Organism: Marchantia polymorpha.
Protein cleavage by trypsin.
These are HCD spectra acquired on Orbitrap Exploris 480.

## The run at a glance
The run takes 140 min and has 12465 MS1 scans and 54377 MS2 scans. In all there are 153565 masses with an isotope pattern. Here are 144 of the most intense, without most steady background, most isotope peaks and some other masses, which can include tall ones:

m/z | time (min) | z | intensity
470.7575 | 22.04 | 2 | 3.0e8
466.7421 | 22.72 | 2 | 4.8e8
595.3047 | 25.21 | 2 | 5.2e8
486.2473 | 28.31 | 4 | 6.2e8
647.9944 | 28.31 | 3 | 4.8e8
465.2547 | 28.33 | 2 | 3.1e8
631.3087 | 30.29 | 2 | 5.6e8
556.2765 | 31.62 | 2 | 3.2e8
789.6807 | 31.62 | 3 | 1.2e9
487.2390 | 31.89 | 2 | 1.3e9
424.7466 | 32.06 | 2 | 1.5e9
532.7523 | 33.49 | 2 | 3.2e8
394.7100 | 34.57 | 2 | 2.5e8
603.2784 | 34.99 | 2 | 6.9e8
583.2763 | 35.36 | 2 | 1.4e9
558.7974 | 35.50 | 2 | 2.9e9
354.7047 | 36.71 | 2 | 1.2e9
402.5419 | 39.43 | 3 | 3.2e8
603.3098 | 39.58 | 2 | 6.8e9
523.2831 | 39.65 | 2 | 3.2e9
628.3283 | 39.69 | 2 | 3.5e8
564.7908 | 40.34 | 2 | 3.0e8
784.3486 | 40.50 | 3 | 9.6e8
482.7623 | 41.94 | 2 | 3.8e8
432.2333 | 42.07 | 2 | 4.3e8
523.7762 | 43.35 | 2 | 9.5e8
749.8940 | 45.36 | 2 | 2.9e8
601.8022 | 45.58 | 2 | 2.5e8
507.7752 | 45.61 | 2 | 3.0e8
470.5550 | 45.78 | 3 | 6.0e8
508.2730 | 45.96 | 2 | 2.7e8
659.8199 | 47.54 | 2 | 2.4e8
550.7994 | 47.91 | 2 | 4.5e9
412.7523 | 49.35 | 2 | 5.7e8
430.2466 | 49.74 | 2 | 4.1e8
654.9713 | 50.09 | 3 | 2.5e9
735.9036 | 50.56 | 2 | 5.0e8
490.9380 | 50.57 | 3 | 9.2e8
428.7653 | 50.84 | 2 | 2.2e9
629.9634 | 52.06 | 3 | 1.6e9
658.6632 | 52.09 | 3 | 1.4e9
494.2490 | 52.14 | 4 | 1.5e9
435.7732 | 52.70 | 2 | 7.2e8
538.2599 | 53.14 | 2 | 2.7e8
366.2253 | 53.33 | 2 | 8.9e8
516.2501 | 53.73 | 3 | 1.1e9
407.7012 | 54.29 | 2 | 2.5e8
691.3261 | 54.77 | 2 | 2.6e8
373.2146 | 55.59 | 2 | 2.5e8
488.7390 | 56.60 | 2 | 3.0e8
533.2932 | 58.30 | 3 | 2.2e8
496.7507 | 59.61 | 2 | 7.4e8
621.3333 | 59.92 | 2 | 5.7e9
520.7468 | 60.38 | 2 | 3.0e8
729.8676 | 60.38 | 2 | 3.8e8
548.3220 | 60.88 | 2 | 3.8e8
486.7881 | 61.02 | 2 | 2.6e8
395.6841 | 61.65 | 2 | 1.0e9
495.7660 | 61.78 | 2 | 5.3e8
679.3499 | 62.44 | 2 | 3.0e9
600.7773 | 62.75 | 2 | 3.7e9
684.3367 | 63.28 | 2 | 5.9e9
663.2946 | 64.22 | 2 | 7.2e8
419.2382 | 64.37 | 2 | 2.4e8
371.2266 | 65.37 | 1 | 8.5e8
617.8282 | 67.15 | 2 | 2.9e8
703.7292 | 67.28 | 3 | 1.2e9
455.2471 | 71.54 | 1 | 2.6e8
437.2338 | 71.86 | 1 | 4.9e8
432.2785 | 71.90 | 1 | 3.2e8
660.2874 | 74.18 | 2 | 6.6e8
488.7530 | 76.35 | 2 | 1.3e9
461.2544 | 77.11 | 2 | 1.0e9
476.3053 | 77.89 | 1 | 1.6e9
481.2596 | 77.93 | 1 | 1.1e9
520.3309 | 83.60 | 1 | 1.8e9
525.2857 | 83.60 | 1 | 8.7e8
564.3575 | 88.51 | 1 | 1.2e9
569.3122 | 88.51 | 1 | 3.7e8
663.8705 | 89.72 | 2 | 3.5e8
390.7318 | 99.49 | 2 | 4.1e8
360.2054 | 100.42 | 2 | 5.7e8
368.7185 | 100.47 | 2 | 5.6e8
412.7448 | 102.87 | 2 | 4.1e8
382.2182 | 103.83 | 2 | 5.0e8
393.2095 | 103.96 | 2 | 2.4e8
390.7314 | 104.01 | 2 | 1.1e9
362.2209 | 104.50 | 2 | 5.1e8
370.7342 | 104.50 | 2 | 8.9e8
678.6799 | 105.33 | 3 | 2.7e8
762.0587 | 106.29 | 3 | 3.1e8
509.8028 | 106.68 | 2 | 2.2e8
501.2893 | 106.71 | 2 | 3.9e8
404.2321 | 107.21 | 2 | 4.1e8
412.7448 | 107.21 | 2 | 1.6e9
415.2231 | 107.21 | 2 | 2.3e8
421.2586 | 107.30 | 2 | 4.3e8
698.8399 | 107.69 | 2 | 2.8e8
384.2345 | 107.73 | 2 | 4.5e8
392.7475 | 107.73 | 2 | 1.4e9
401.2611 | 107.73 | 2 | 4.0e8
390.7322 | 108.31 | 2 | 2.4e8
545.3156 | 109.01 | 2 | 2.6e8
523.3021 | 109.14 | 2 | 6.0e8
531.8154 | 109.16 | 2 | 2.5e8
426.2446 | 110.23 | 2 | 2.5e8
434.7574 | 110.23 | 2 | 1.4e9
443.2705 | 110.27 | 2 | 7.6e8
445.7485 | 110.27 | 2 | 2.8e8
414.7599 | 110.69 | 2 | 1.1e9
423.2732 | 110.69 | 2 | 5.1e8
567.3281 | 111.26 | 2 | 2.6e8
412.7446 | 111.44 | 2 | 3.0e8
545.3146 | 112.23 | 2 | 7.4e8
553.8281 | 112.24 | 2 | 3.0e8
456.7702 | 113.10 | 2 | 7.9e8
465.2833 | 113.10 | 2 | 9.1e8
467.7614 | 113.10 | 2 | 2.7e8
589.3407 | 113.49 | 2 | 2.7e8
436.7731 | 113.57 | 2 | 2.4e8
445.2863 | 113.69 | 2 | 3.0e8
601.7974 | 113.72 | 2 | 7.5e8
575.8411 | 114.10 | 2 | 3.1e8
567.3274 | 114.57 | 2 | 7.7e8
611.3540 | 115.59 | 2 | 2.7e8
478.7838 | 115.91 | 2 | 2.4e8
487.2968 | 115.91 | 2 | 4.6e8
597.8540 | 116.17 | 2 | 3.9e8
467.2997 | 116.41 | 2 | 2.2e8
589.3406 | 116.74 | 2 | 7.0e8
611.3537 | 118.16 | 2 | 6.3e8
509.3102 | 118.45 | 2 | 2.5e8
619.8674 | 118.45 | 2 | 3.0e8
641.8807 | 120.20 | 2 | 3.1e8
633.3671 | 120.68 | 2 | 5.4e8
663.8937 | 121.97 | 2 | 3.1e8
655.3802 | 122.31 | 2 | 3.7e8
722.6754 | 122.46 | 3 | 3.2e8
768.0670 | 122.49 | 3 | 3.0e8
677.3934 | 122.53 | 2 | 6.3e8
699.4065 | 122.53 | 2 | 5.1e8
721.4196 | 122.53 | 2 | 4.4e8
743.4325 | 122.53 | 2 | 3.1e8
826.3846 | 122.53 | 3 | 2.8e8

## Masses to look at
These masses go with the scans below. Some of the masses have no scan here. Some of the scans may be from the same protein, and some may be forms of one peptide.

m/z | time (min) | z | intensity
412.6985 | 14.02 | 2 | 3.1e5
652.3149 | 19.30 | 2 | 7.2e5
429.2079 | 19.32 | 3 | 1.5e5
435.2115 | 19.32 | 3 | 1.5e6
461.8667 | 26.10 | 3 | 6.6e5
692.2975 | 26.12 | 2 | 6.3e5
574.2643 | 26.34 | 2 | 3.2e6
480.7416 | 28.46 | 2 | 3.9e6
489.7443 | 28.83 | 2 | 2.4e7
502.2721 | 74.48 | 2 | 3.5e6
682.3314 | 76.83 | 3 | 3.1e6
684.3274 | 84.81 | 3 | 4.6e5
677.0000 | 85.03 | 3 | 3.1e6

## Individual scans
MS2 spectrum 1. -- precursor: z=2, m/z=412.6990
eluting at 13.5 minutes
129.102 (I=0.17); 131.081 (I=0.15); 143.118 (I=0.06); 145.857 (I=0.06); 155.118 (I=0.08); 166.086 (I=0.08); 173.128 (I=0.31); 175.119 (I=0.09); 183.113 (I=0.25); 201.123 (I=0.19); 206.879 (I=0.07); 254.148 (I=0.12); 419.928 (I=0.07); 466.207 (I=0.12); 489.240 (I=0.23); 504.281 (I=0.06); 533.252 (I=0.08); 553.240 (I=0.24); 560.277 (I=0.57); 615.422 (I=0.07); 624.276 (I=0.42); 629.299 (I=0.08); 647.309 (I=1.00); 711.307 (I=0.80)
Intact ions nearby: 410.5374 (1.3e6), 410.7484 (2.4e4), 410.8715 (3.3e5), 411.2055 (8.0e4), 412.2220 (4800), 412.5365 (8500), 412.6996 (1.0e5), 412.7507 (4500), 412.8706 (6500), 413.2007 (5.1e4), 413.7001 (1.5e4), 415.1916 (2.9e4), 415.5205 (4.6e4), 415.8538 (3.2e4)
What each peak is:
175.119	y1
466.207	y4
553.240	y5
624.276	y6
711.307	y7
201.123	b2
489.240	y5-CH4SO
560.277	y6-CH4SO
647.309	y7-CH4SO
183.113	b2-H2O
254.148	b3-H2O
173.128	a2
Best hit: ISASGM(+15.99)SR (confidence 99%)

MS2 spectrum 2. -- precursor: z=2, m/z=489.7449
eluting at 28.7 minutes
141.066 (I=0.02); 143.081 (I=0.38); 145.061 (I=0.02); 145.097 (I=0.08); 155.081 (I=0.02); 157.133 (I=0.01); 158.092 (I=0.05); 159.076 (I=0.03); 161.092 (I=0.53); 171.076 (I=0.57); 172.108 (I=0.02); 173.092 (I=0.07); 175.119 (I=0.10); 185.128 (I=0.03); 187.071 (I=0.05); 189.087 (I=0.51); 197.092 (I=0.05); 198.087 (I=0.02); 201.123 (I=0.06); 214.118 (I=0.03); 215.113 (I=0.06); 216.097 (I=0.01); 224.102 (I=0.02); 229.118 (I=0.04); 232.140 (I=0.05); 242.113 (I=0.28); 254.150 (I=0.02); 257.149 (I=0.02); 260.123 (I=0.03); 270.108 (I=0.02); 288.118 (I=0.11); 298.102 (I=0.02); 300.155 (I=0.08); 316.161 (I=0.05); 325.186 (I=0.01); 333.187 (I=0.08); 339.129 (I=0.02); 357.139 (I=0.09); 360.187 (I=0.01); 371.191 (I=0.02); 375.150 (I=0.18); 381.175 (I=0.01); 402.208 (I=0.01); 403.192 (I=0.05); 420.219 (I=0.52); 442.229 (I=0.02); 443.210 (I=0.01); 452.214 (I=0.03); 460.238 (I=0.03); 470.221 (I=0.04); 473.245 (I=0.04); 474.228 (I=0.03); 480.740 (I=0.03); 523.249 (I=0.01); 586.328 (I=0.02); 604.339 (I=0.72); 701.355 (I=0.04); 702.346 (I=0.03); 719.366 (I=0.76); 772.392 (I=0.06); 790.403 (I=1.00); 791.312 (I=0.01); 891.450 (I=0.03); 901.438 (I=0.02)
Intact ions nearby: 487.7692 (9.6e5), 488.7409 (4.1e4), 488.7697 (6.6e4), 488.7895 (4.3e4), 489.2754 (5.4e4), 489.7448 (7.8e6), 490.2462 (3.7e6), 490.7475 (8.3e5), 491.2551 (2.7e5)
What each peak is:
175.119	y1
232.140	y2
333.187	y3
420.219	y4
604.339	y6
719.366	y7
360.187	y7++
790.403	y8
891.450	y9
189.087	b2
260.123	b3
375.150	b4
158.092	y1-NH3
215.113	y2-NH3
316.161	y3-NH3
402.208	y4-H2O
403.192	y4-NH3
473.245	y5-H2O
474.228	y5-NH3
586.328	y6-H2O
701.355	y7-H2O
702.346	y7-NH3
772.392	y8-H2O
171.076	b2-H2O
242.113	b3-H2O
357.139	b4-H2O
470.221	b5-H2O
161.092	a2
480.740	prec-H2O++
141.066	internal AS-H2O
145.097	internal TA-CO
155.081	internal TA-H2O
157.133	internal LA-CO
159.076	internal AS
173.092	internal TA
185.128	internal LA
187.071	internal AD
201.123	internal DL-CO
229.118	internal DL
270.108	internal TAD-H2O
288.118	internal TAD
300.155	internal ADL
371.191	internal ADLA
Best hit: STADLASTGR (confidence 99%)

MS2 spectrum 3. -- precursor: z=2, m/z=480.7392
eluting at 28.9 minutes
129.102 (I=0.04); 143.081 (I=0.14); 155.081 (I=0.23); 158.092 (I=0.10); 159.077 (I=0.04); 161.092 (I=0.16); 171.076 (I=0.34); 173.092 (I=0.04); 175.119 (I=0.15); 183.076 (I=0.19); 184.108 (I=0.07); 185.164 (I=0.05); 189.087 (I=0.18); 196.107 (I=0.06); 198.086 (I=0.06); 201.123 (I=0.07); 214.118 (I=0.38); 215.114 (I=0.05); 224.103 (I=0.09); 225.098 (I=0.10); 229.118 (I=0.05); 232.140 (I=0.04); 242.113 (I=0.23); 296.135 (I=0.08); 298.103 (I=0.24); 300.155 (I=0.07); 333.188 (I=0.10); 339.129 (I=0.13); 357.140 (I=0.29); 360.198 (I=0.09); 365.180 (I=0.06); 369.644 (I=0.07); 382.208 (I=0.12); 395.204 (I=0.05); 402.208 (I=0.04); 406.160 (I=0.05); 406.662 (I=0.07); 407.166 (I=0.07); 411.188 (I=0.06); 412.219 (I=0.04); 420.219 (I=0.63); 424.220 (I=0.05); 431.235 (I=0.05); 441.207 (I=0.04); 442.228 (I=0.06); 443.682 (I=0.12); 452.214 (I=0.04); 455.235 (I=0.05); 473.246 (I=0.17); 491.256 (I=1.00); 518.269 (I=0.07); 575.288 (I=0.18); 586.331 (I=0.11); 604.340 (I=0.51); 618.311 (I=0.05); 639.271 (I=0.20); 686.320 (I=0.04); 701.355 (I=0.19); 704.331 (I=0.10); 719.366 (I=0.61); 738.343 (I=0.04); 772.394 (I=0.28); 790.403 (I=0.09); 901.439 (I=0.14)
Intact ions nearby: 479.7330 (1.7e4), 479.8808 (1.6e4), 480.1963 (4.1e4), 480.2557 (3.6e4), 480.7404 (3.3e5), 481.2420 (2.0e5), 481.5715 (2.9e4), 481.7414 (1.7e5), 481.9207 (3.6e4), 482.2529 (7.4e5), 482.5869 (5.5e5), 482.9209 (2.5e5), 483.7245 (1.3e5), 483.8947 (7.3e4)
What each peak is:
175.119	y1
232.140	y2
333.188	y3
420.219	y4
491.256	y5
604.340	y6
701.355	y7
772.394	y8
189.087	b2
357.140	b4
158.092	y1-NH3
215.114	y2-NH3
402.208	y4-H2O
473.246	y5-H2O
586.331	y6-H2O
171.076	b2-H2O
242.113	b3-H2O
339.129	b4-H2O
452.214	b5-H2O
161.092	a2
155.081	internal TA-H2O
159.077	internal AS
173.092	internal TA
Best hit: STAD(-18.01)LASTGR (confidence 30%); or ST(-18.01)ADLASTGR (confidence 30%); or S(-18.01)TADLASTGR (confidence 20%); or none of these (confidence 20%)
Same sequence; the site is what is uncertain.

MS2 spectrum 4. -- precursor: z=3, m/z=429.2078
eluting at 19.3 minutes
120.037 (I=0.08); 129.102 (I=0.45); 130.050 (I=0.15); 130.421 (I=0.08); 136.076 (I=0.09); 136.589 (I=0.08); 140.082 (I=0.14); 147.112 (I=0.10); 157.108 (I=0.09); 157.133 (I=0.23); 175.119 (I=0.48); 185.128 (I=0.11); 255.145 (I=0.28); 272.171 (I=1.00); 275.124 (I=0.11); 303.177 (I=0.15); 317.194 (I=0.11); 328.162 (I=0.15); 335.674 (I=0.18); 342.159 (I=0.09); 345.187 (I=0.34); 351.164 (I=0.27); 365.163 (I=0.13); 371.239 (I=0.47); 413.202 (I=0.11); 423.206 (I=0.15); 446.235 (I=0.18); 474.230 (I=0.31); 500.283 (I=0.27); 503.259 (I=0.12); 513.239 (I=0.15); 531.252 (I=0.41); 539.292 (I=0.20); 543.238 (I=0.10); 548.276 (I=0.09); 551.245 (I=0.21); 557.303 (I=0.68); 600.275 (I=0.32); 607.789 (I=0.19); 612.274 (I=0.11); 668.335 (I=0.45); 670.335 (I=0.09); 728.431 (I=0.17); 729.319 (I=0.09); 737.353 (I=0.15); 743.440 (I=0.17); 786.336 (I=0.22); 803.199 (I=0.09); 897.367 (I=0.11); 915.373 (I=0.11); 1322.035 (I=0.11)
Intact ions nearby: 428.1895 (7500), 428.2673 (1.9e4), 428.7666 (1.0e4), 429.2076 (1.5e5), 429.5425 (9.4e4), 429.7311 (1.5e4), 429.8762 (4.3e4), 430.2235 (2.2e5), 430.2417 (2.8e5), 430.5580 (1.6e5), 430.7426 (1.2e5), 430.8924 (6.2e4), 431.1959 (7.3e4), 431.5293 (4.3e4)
What each peak is:
175.119	y1
272.171	y2
136.589	y2++
371.239	y3
500.283	y4
557.303	y5
668.335	y6
345.187	b3
474.230	b4
531.252	b5
729.319	b7
365.163	b7++
786.336	b8
915.373	b9
157.108	y1-H2O
255.145	y2-NH3
539.292	y5-H2O
737.353	y7-H2O
328.162	b3-NH3
513.239	b5-H2O
600.275	b6-H2O
897.367	b9-H2O
317.194	a3
446.235	a4
503.259	a5
423.206	prec-H2O+++
Best hit: RTSEGSE(-18.01)GEVPR (confidence 45%); or RTSEGS(-18.01)EGEVPR (confidence 45%)
Same sequence; the site is what is uncertain.

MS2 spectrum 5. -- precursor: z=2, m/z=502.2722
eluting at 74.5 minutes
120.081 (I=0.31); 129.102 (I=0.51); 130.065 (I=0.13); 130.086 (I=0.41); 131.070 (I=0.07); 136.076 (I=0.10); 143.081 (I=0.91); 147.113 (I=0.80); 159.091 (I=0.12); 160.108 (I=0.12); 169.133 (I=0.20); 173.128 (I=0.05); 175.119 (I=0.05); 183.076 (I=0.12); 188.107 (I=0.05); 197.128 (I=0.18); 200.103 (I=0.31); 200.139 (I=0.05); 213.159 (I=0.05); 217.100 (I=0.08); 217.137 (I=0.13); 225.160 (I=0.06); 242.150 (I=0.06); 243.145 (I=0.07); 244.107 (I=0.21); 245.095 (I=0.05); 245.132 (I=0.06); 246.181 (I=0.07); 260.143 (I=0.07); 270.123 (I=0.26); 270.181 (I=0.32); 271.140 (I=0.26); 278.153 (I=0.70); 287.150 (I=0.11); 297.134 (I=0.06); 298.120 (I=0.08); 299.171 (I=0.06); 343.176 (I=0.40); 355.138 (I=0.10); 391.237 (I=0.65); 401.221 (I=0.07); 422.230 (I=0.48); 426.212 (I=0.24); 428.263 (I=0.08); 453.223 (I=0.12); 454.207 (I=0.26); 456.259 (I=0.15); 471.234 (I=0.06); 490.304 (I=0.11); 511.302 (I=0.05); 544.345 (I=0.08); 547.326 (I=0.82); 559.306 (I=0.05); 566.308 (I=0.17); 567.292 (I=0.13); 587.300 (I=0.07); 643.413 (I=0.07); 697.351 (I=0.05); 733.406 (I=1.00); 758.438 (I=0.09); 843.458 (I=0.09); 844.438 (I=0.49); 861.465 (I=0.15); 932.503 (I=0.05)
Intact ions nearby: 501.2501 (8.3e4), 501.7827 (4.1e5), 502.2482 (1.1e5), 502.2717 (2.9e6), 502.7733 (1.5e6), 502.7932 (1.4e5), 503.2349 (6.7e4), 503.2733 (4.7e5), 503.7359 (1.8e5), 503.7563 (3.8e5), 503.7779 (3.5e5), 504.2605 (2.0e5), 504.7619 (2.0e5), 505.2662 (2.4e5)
What each peak is:
147.113	y1
278.153	y2
391.237	y3
490.304	y4
547.326	y5
733.406	y6
861.465	y7
932.503	y8
143.081	b2
271.140	b3
129.102	y1-H2O
130.086	y1-NH3
260.143	y2-H2O
844.438	y7-NH3
243.145	a3
200.103	internal AQ
213.159	internal VL
217.137	internal LM-CO
244.107	internal WG
245.132	internal LM
270.181	internal GVL
343.176	internal WGV
401.221	internal GVLM
456.259	internal WGVL
471.234	internal QWGV
159.091	imm(W)
Best hit: AAQWGVLMK (confidence 99%)

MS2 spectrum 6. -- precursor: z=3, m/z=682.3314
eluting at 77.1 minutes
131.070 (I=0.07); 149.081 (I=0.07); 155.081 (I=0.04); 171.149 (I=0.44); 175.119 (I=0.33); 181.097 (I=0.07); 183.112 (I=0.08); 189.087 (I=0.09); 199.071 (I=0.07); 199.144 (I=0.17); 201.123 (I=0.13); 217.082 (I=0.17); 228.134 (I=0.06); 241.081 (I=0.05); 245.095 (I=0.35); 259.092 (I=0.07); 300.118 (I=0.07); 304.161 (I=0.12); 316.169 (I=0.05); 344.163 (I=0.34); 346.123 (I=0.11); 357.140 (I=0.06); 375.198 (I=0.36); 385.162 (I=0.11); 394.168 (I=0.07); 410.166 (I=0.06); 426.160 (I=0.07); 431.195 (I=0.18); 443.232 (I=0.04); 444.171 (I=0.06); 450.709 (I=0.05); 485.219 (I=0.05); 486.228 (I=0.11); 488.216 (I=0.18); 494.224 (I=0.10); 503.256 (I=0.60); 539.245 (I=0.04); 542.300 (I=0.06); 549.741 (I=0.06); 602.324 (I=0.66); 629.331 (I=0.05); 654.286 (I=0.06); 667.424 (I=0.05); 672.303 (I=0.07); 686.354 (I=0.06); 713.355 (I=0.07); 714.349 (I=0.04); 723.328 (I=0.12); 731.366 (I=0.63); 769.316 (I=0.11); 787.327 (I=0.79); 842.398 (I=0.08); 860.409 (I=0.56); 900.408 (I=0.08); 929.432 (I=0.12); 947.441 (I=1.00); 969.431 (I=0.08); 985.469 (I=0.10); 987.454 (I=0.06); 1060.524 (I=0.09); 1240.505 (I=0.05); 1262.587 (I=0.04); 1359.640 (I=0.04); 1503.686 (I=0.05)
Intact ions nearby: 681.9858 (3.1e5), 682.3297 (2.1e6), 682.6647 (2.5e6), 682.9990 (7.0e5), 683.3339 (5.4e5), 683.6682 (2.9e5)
What each peak is:
175.119	y1
304.161	y2
375.198	y3
503.256	y4
602.324	y5
731.366	y6
860.409	y7
947.441	y8
1060.524	y9
1262.587	y11
1359.640	y12
1503.686	y14
199.144	b2
443.232	b4
542.300	b5
629.331	b6
686.354	b7
985.469	b10
486.228	y4-NH3
713.355	y6-H2O
842.398	y7-H2O
929.432	y8-H2O
171.149	a2
155.081	internal GP
183.112	internal LS-H2O
189.087	internal SE-CO
199.071	internal SE-H2O
201.123	internal LS
217.082	internal SE
228.134	internal VQ
241.081	internal EE-H2O
245.095	internal PM(+15.99)
259.092	internal EE
300.118	internal PSD
344.163	internal VPM(+15.99)
346.123	internal SEE
357.140	internal GPSD
431.195	internal PM(+15.99)VS
488.216	internal PM(+15.99)VSG
Best hit: VVPM(+15.99)VSGPSDLSEEVQAER (confidence 99%)

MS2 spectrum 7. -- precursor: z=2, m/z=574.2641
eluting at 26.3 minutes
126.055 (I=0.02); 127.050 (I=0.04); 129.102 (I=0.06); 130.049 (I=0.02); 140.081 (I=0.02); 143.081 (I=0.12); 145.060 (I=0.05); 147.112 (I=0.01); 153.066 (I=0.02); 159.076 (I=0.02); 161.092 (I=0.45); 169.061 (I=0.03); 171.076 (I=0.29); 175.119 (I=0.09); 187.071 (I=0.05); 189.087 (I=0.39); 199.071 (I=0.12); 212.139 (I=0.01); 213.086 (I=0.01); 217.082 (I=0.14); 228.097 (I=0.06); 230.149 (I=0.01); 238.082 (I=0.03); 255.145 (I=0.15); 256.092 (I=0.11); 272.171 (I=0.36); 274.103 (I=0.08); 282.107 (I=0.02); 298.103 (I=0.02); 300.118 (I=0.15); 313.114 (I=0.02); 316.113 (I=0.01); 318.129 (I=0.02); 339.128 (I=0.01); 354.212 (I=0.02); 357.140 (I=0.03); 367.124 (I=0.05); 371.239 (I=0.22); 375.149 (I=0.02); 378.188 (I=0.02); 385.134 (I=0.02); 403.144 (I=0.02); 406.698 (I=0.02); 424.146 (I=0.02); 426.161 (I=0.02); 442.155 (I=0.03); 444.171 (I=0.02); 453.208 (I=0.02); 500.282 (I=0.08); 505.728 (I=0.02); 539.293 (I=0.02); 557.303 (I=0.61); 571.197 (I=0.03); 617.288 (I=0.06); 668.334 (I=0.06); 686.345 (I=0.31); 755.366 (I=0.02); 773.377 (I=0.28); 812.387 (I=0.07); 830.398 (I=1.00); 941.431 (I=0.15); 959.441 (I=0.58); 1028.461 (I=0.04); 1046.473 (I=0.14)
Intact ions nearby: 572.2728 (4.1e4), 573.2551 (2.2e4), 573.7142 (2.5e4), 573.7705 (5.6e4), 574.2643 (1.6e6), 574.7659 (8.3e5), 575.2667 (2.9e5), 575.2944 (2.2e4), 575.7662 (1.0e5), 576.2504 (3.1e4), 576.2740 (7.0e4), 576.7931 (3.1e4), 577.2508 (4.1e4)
What each peak is:
175.119	y1
272.171	y2
371.239	y3
500.282	y4
557.303	y5
686.345	y6
773.377	y7
830.398	y8
959.441	y9
1046.473	y10
189.087	b2
318.129	b3
375.149	b4
255.145	y2-NH3
354.212	y3-NH3
539.293	y5-H2O
668.334	y6-H2O
755.366	y7-H2O
378.188	y7-H2O++
812.387	y8-H2O
406.698	y8-H2O++
941.431	y9-H2O
1028.461	y10-H2O
171.076	b2-H2O
300.118	b3-H2O
357.140	b4-H2O
444.171	b5-H2O
161.092	a2
127.050	internal GS-H2O
145.060	internal GS
159.076	internal EG-CO
169.061	internal EG-H2O
187.071	internal EG
199.071	internal SE-H2O
217.082	internal SE
256.092	internal SEG-H2O
274.103	internal SEG
298.103	internal EGE-H2O
316.113	internal EGE
403.144	internal EGSE
Best hit: TSEGSEGEVPR (confidence 99%)

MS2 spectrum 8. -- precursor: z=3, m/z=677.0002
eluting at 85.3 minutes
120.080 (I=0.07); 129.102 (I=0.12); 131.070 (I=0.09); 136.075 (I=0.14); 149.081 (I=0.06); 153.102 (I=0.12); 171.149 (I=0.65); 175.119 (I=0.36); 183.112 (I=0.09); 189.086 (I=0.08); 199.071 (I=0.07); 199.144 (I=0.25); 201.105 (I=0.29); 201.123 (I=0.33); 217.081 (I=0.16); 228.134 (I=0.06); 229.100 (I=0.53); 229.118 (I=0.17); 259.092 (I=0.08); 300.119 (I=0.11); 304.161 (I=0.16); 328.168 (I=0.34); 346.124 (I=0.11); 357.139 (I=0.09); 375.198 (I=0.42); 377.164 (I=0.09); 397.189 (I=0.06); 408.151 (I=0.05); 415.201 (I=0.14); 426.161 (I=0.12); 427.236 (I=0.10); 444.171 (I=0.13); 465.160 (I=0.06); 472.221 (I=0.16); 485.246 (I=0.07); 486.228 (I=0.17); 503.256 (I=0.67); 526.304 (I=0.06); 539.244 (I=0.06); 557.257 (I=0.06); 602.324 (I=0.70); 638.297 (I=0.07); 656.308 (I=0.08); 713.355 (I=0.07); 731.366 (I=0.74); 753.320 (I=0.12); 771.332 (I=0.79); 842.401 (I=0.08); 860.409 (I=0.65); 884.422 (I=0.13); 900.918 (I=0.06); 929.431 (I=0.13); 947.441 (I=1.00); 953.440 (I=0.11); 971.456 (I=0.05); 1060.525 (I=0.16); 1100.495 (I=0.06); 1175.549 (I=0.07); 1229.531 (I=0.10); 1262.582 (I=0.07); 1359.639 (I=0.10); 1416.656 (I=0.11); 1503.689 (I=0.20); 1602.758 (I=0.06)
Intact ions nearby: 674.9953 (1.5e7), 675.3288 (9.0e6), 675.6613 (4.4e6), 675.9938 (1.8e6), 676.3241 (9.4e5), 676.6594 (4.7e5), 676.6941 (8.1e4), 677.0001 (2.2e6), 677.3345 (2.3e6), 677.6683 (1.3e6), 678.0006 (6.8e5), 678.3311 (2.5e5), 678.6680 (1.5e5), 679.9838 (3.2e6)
Compared with scan 6, the neutral mass is about 15.99 Da lighter. Shared peaks include scan 6's y5, y6, y7, y8, y9, y11, y12 and y14. Shifted by that mass: scan 6's b4 to 427.236, b5 to 526.304.
What each peak is:
175.119	y1
304.161	y2
375.198	y3
503.256	y4
602.324	y5
731.366	y6
860.409	y7
947.441	y8
1060.525	y9
1175.549	y10
1262.582	y11
1359.639	y12
1416.656	y13
1503.689	y14
1602.758	y15
199.144	b2
427.236	b4
526.304	b5
485.246	y4-H2O
486.228	y4-NH3
713.355	y6-H2O
842.401	y7-H2O
929.431	y8-H2O
171.149	a2
183.112	internal LS-H2O
189.086	internal SE-CO
199.071	internal SE-H2O
201.105	internal PM-CO
201.123	internal LS
217.081	internal SE
228.134	internal VQ
229.100	internal PM
229.118	internal DL
259.092	internal EE
300.119	internal PSD
328.168	internal VPM
346.124	internal SEE
357.139	internal GPSD
415.201	internal PMVS
472.221	internal PMVSG
Best hit: VVPMVSGPSDLSEEVQAER (confidence 99%)

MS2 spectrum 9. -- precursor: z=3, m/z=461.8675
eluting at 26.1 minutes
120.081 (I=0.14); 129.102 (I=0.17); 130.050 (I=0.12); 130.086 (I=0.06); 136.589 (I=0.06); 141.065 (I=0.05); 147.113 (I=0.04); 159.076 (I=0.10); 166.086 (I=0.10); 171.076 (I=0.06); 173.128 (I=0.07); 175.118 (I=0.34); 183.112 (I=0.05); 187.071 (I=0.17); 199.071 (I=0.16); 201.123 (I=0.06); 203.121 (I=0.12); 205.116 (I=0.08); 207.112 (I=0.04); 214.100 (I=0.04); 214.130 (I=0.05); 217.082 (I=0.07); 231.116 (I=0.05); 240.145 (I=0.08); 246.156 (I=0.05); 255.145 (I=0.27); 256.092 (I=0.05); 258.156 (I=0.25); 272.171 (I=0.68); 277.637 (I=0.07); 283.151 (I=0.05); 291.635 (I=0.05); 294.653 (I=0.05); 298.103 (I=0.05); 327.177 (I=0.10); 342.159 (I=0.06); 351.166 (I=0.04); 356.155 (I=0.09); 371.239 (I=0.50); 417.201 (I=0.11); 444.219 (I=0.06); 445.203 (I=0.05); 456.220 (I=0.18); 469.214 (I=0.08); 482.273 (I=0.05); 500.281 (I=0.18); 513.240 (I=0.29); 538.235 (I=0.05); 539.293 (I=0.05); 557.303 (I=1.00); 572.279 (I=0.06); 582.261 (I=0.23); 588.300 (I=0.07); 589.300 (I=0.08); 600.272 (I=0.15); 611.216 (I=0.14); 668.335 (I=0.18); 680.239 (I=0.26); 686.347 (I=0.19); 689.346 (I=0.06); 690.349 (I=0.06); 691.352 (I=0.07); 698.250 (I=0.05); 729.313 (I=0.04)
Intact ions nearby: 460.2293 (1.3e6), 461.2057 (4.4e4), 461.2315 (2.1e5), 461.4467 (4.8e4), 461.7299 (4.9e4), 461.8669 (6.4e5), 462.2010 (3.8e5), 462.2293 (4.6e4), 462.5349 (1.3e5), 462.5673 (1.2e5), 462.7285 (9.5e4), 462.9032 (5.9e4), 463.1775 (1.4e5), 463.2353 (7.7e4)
Relative to scan 7, the neutral mass is about 236.07 Da heavier. Recurring here: scan 7's y1, y2, y3, y4, y5 and y6. Moved by the same mass: that scan's b4 to 611.216 (b5 here).
What each peak is:
175.118	y1
272.171	y2
136.589	y2++
371.239	y3
500.281	y4
557.303	y5
686.347	y6
258.156	b2
611.216	b5
698.250	b6
255.145	y2-NH3
482.273	y4-H2O
539.293	y5-H2O
668.335	y6-H2O
240.145	b2-H2O
327.177	b3-H3PO4
456.220	b4-H3PO4
513.240	b5-H3PO4
600.272	b6-H3PO4
680.239	b6-H2O
729.313	b7-H3PO4
159.076	internal EG-CO
187.071	internal EG
199.071	internal SE-H2O
217.082	internal SE
Best hit: RTS(+79.97)EGSEGEVPR (confidence 95%)

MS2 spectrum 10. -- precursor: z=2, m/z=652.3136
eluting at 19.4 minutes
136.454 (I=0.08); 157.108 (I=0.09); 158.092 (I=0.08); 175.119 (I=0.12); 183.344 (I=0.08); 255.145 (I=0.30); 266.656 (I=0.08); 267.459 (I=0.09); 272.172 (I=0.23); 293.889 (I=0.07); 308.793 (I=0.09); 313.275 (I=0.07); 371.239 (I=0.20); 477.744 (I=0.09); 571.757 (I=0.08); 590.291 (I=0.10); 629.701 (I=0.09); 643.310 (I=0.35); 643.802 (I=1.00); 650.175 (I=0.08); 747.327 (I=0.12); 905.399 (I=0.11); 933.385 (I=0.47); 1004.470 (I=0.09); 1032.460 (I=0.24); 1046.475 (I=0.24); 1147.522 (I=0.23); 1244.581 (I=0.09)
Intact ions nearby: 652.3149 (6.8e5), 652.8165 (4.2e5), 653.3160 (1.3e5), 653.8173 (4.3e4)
Against scan 9, the neutral mass is about 79.97 Da lighter. The peaks in common include that scan's y1, y2 and y3.
What each peak is:
175.119	y1
272.172	y2
371.239	y3
1046.475	y10
1147.522	y11
747.327	b7
933.385	b9
1032.460	b10
157.108	y1-H2O
158.092	y1-NH3
255.145	y2-NH3
905.399	a9
1004.470	a10
643.310	prec-H2O++
643.802	prec-NH3++
Best hit: RTSEGSEGEVPR (confidence 99%)

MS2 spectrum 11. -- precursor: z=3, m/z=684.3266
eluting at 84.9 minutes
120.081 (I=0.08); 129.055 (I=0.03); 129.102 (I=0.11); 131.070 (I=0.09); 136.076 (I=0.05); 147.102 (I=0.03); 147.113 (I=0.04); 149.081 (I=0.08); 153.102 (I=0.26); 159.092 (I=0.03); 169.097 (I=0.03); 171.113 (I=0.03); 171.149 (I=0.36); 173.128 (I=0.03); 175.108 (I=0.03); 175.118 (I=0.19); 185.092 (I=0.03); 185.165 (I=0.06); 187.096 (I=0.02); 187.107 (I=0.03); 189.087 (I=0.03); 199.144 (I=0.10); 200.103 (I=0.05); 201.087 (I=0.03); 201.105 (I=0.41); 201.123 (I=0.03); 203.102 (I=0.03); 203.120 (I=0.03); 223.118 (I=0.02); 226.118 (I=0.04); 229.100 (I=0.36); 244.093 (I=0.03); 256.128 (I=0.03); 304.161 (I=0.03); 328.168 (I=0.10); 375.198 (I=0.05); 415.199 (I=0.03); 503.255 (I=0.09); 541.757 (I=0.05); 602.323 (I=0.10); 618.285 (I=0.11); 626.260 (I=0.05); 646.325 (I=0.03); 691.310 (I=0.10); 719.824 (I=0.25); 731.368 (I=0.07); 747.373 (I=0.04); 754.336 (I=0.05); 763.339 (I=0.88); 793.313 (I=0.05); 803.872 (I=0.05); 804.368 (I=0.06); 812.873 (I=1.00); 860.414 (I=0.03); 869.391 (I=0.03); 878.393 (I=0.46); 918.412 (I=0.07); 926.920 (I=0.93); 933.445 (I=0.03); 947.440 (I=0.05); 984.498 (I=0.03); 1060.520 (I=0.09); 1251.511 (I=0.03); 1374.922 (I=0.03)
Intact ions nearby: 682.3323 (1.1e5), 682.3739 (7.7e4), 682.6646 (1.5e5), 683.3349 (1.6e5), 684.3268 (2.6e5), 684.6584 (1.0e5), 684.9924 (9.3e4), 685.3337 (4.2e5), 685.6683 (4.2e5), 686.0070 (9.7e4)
Against scan 8, the neutral mass is about 21.98 Da heavier. The peaks in common include that scan's y2, y3, y4, y5, y6, y7, y8 and y9.
What each peak is:
175.118	y1
304.161	y2
375.198	y3
503.255	y4
602.323	y5
731.368	y6
860.414	y7
947.440	y8
1060.520	y9
691.310	y12++
719.824	y13++
763.339	y14++
812.873	y15++
878.393	y16++
926.920	y17++
618.285	y17+++
199.144	b2
754.336	y14-H2O++
803.872	y15-H2O++
869.391	y16-H2O++
918.412	y17-NH3++
171.149	a2
169.097	internal VS-H2O
173.128	internal LS-CO
185.092	internal PS
187.107	internal VS
200.103	internal QA
201.087	internal AE
201.105	internal PM-CO
201.123	internal LS
229.100	internal PM
328.168	internal VPM
415.199	internal PMVS
804.368	y15-H2O++ iso1
Best hit: VVPMVSGPSDLSEEVQAER plus a sodium ion in place of a proton (+21.982 Da), site not determined (confidence 90%)

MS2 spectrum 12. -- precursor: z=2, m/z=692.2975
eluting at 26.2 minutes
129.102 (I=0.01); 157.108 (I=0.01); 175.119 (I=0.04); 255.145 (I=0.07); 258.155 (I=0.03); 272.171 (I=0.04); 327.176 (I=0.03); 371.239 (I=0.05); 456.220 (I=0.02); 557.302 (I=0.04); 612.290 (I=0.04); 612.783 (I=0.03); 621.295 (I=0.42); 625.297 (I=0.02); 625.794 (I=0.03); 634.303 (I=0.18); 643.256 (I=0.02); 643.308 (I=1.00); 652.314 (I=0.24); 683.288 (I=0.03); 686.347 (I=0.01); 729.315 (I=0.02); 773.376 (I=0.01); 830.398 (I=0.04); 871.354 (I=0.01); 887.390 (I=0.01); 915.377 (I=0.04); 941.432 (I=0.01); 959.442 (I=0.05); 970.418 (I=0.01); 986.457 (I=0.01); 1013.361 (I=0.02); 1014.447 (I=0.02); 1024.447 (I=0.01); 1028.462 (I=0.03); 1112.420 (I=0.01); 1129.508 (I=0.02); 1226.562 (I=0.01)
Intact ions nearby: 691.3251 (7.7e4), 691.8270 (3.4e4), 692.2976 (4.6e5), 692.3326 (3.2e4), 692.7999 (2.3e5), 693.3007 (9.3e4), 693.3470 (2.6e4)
The same neutral mass as scan 9, at another charge and at about the same time. The peaks in common include scan 9's b2, y1, y2, y3, y5 and y6.
What each peak is:
175.119	y1
272.171	y2
371.239	y3
557.302	y5
686.347	y6
773.376	y7
830.398	y8
959.442	y9
258.155	b2
1013.361	b9
1112.420	b10
157.108	y1-H2O
255.145	y2-NH3
941.432	y9-H2O
1028.462	y10-H3PO4
1129.508	y11-H3PO4
327.176	b3-H3PO4
456.220	b4-H3PO4
729.315	b7-H3PO4
915.377	b9-H3PO4
1014.447	b10-H3PO4
643.308	prec-H3PO4++
683.288	prec-H2O++
Best hit: RTS(+79.97)EGSEGEVPR (confidence 99%)

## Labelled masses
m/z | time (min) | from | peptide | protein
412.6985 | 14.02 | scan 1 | ISASGM(+15.99)SR | non-specific serine/threonine protein kinase (A0A176WSA1)
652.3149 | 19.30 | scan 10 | RTSEGSEGEVPR | non-specific serine/threonine protein kinase (A0A176WSA1)
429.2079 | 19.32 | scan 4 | RTSEGSE(-18.01)GEVPR (site uncertain) | non-specific serine/threonine protein kinase (A0A176WSA1)
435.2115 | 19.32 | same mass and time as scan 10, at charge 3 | RTSEGSEGEVPR | non-specific serine/threonine protein kinase (A0A176WSA1)
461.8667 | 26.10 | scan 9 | RTS(+79.97)EGSEGEVPR | non-specific serine/threonine protein kinase (A0A176WSA1)
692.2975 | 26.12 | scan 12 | RTS(+79.97)EGSEGEVPR | non-specific serine/threonine protein kinase (A0A176WSA1)
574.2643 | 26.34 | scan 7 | TSEGSEGEVPR | non-specific serine/threonine protein kinase (A0A176WSA1)
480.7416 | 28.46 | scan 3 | STAD(-18.01)LASTGR (only a guess) | non-specific serine/threonine protein kinase (A0A176WSA1), if the peptide is right
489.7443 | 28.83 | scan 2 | STADLASTGR | non-specific serine/threonine protein kinase (A0A176WSA1)
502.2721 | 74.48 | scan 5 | AAQWGVLMK | non-specific serine/threonine protein kinase (A0A176WSA1)
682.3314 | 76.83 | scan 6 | VVPM(+15.99)VSGPSDLSEEVQAER | non-specific serine/threonine protein kinase (A0A176WSA1)
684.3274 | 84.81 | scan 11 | VVPMVSGPSDLSEEVQAER, carrying a sodium ion in place of a proton (+21.982 Da) at an undetermined site | non-specific serine/threonine protein kinase (A0A176WSA1)
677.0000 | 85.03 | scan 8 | VVPMVSGPSDLSEEVQAER | non-specific serine/threonine protein kinase (A0A176WSA1)

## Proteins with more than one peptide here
- Scans 1, 2, 4, 5, 6, 7, 8, 9, 10, 11 and 12: 6 peptides of non-specific serine/threonine protein kinase (AXG93_2587s1380, A0A176WSA1). These scans cover residues 212-249 and 258-277 of its 1115 residues. Scan 3 may belong here too.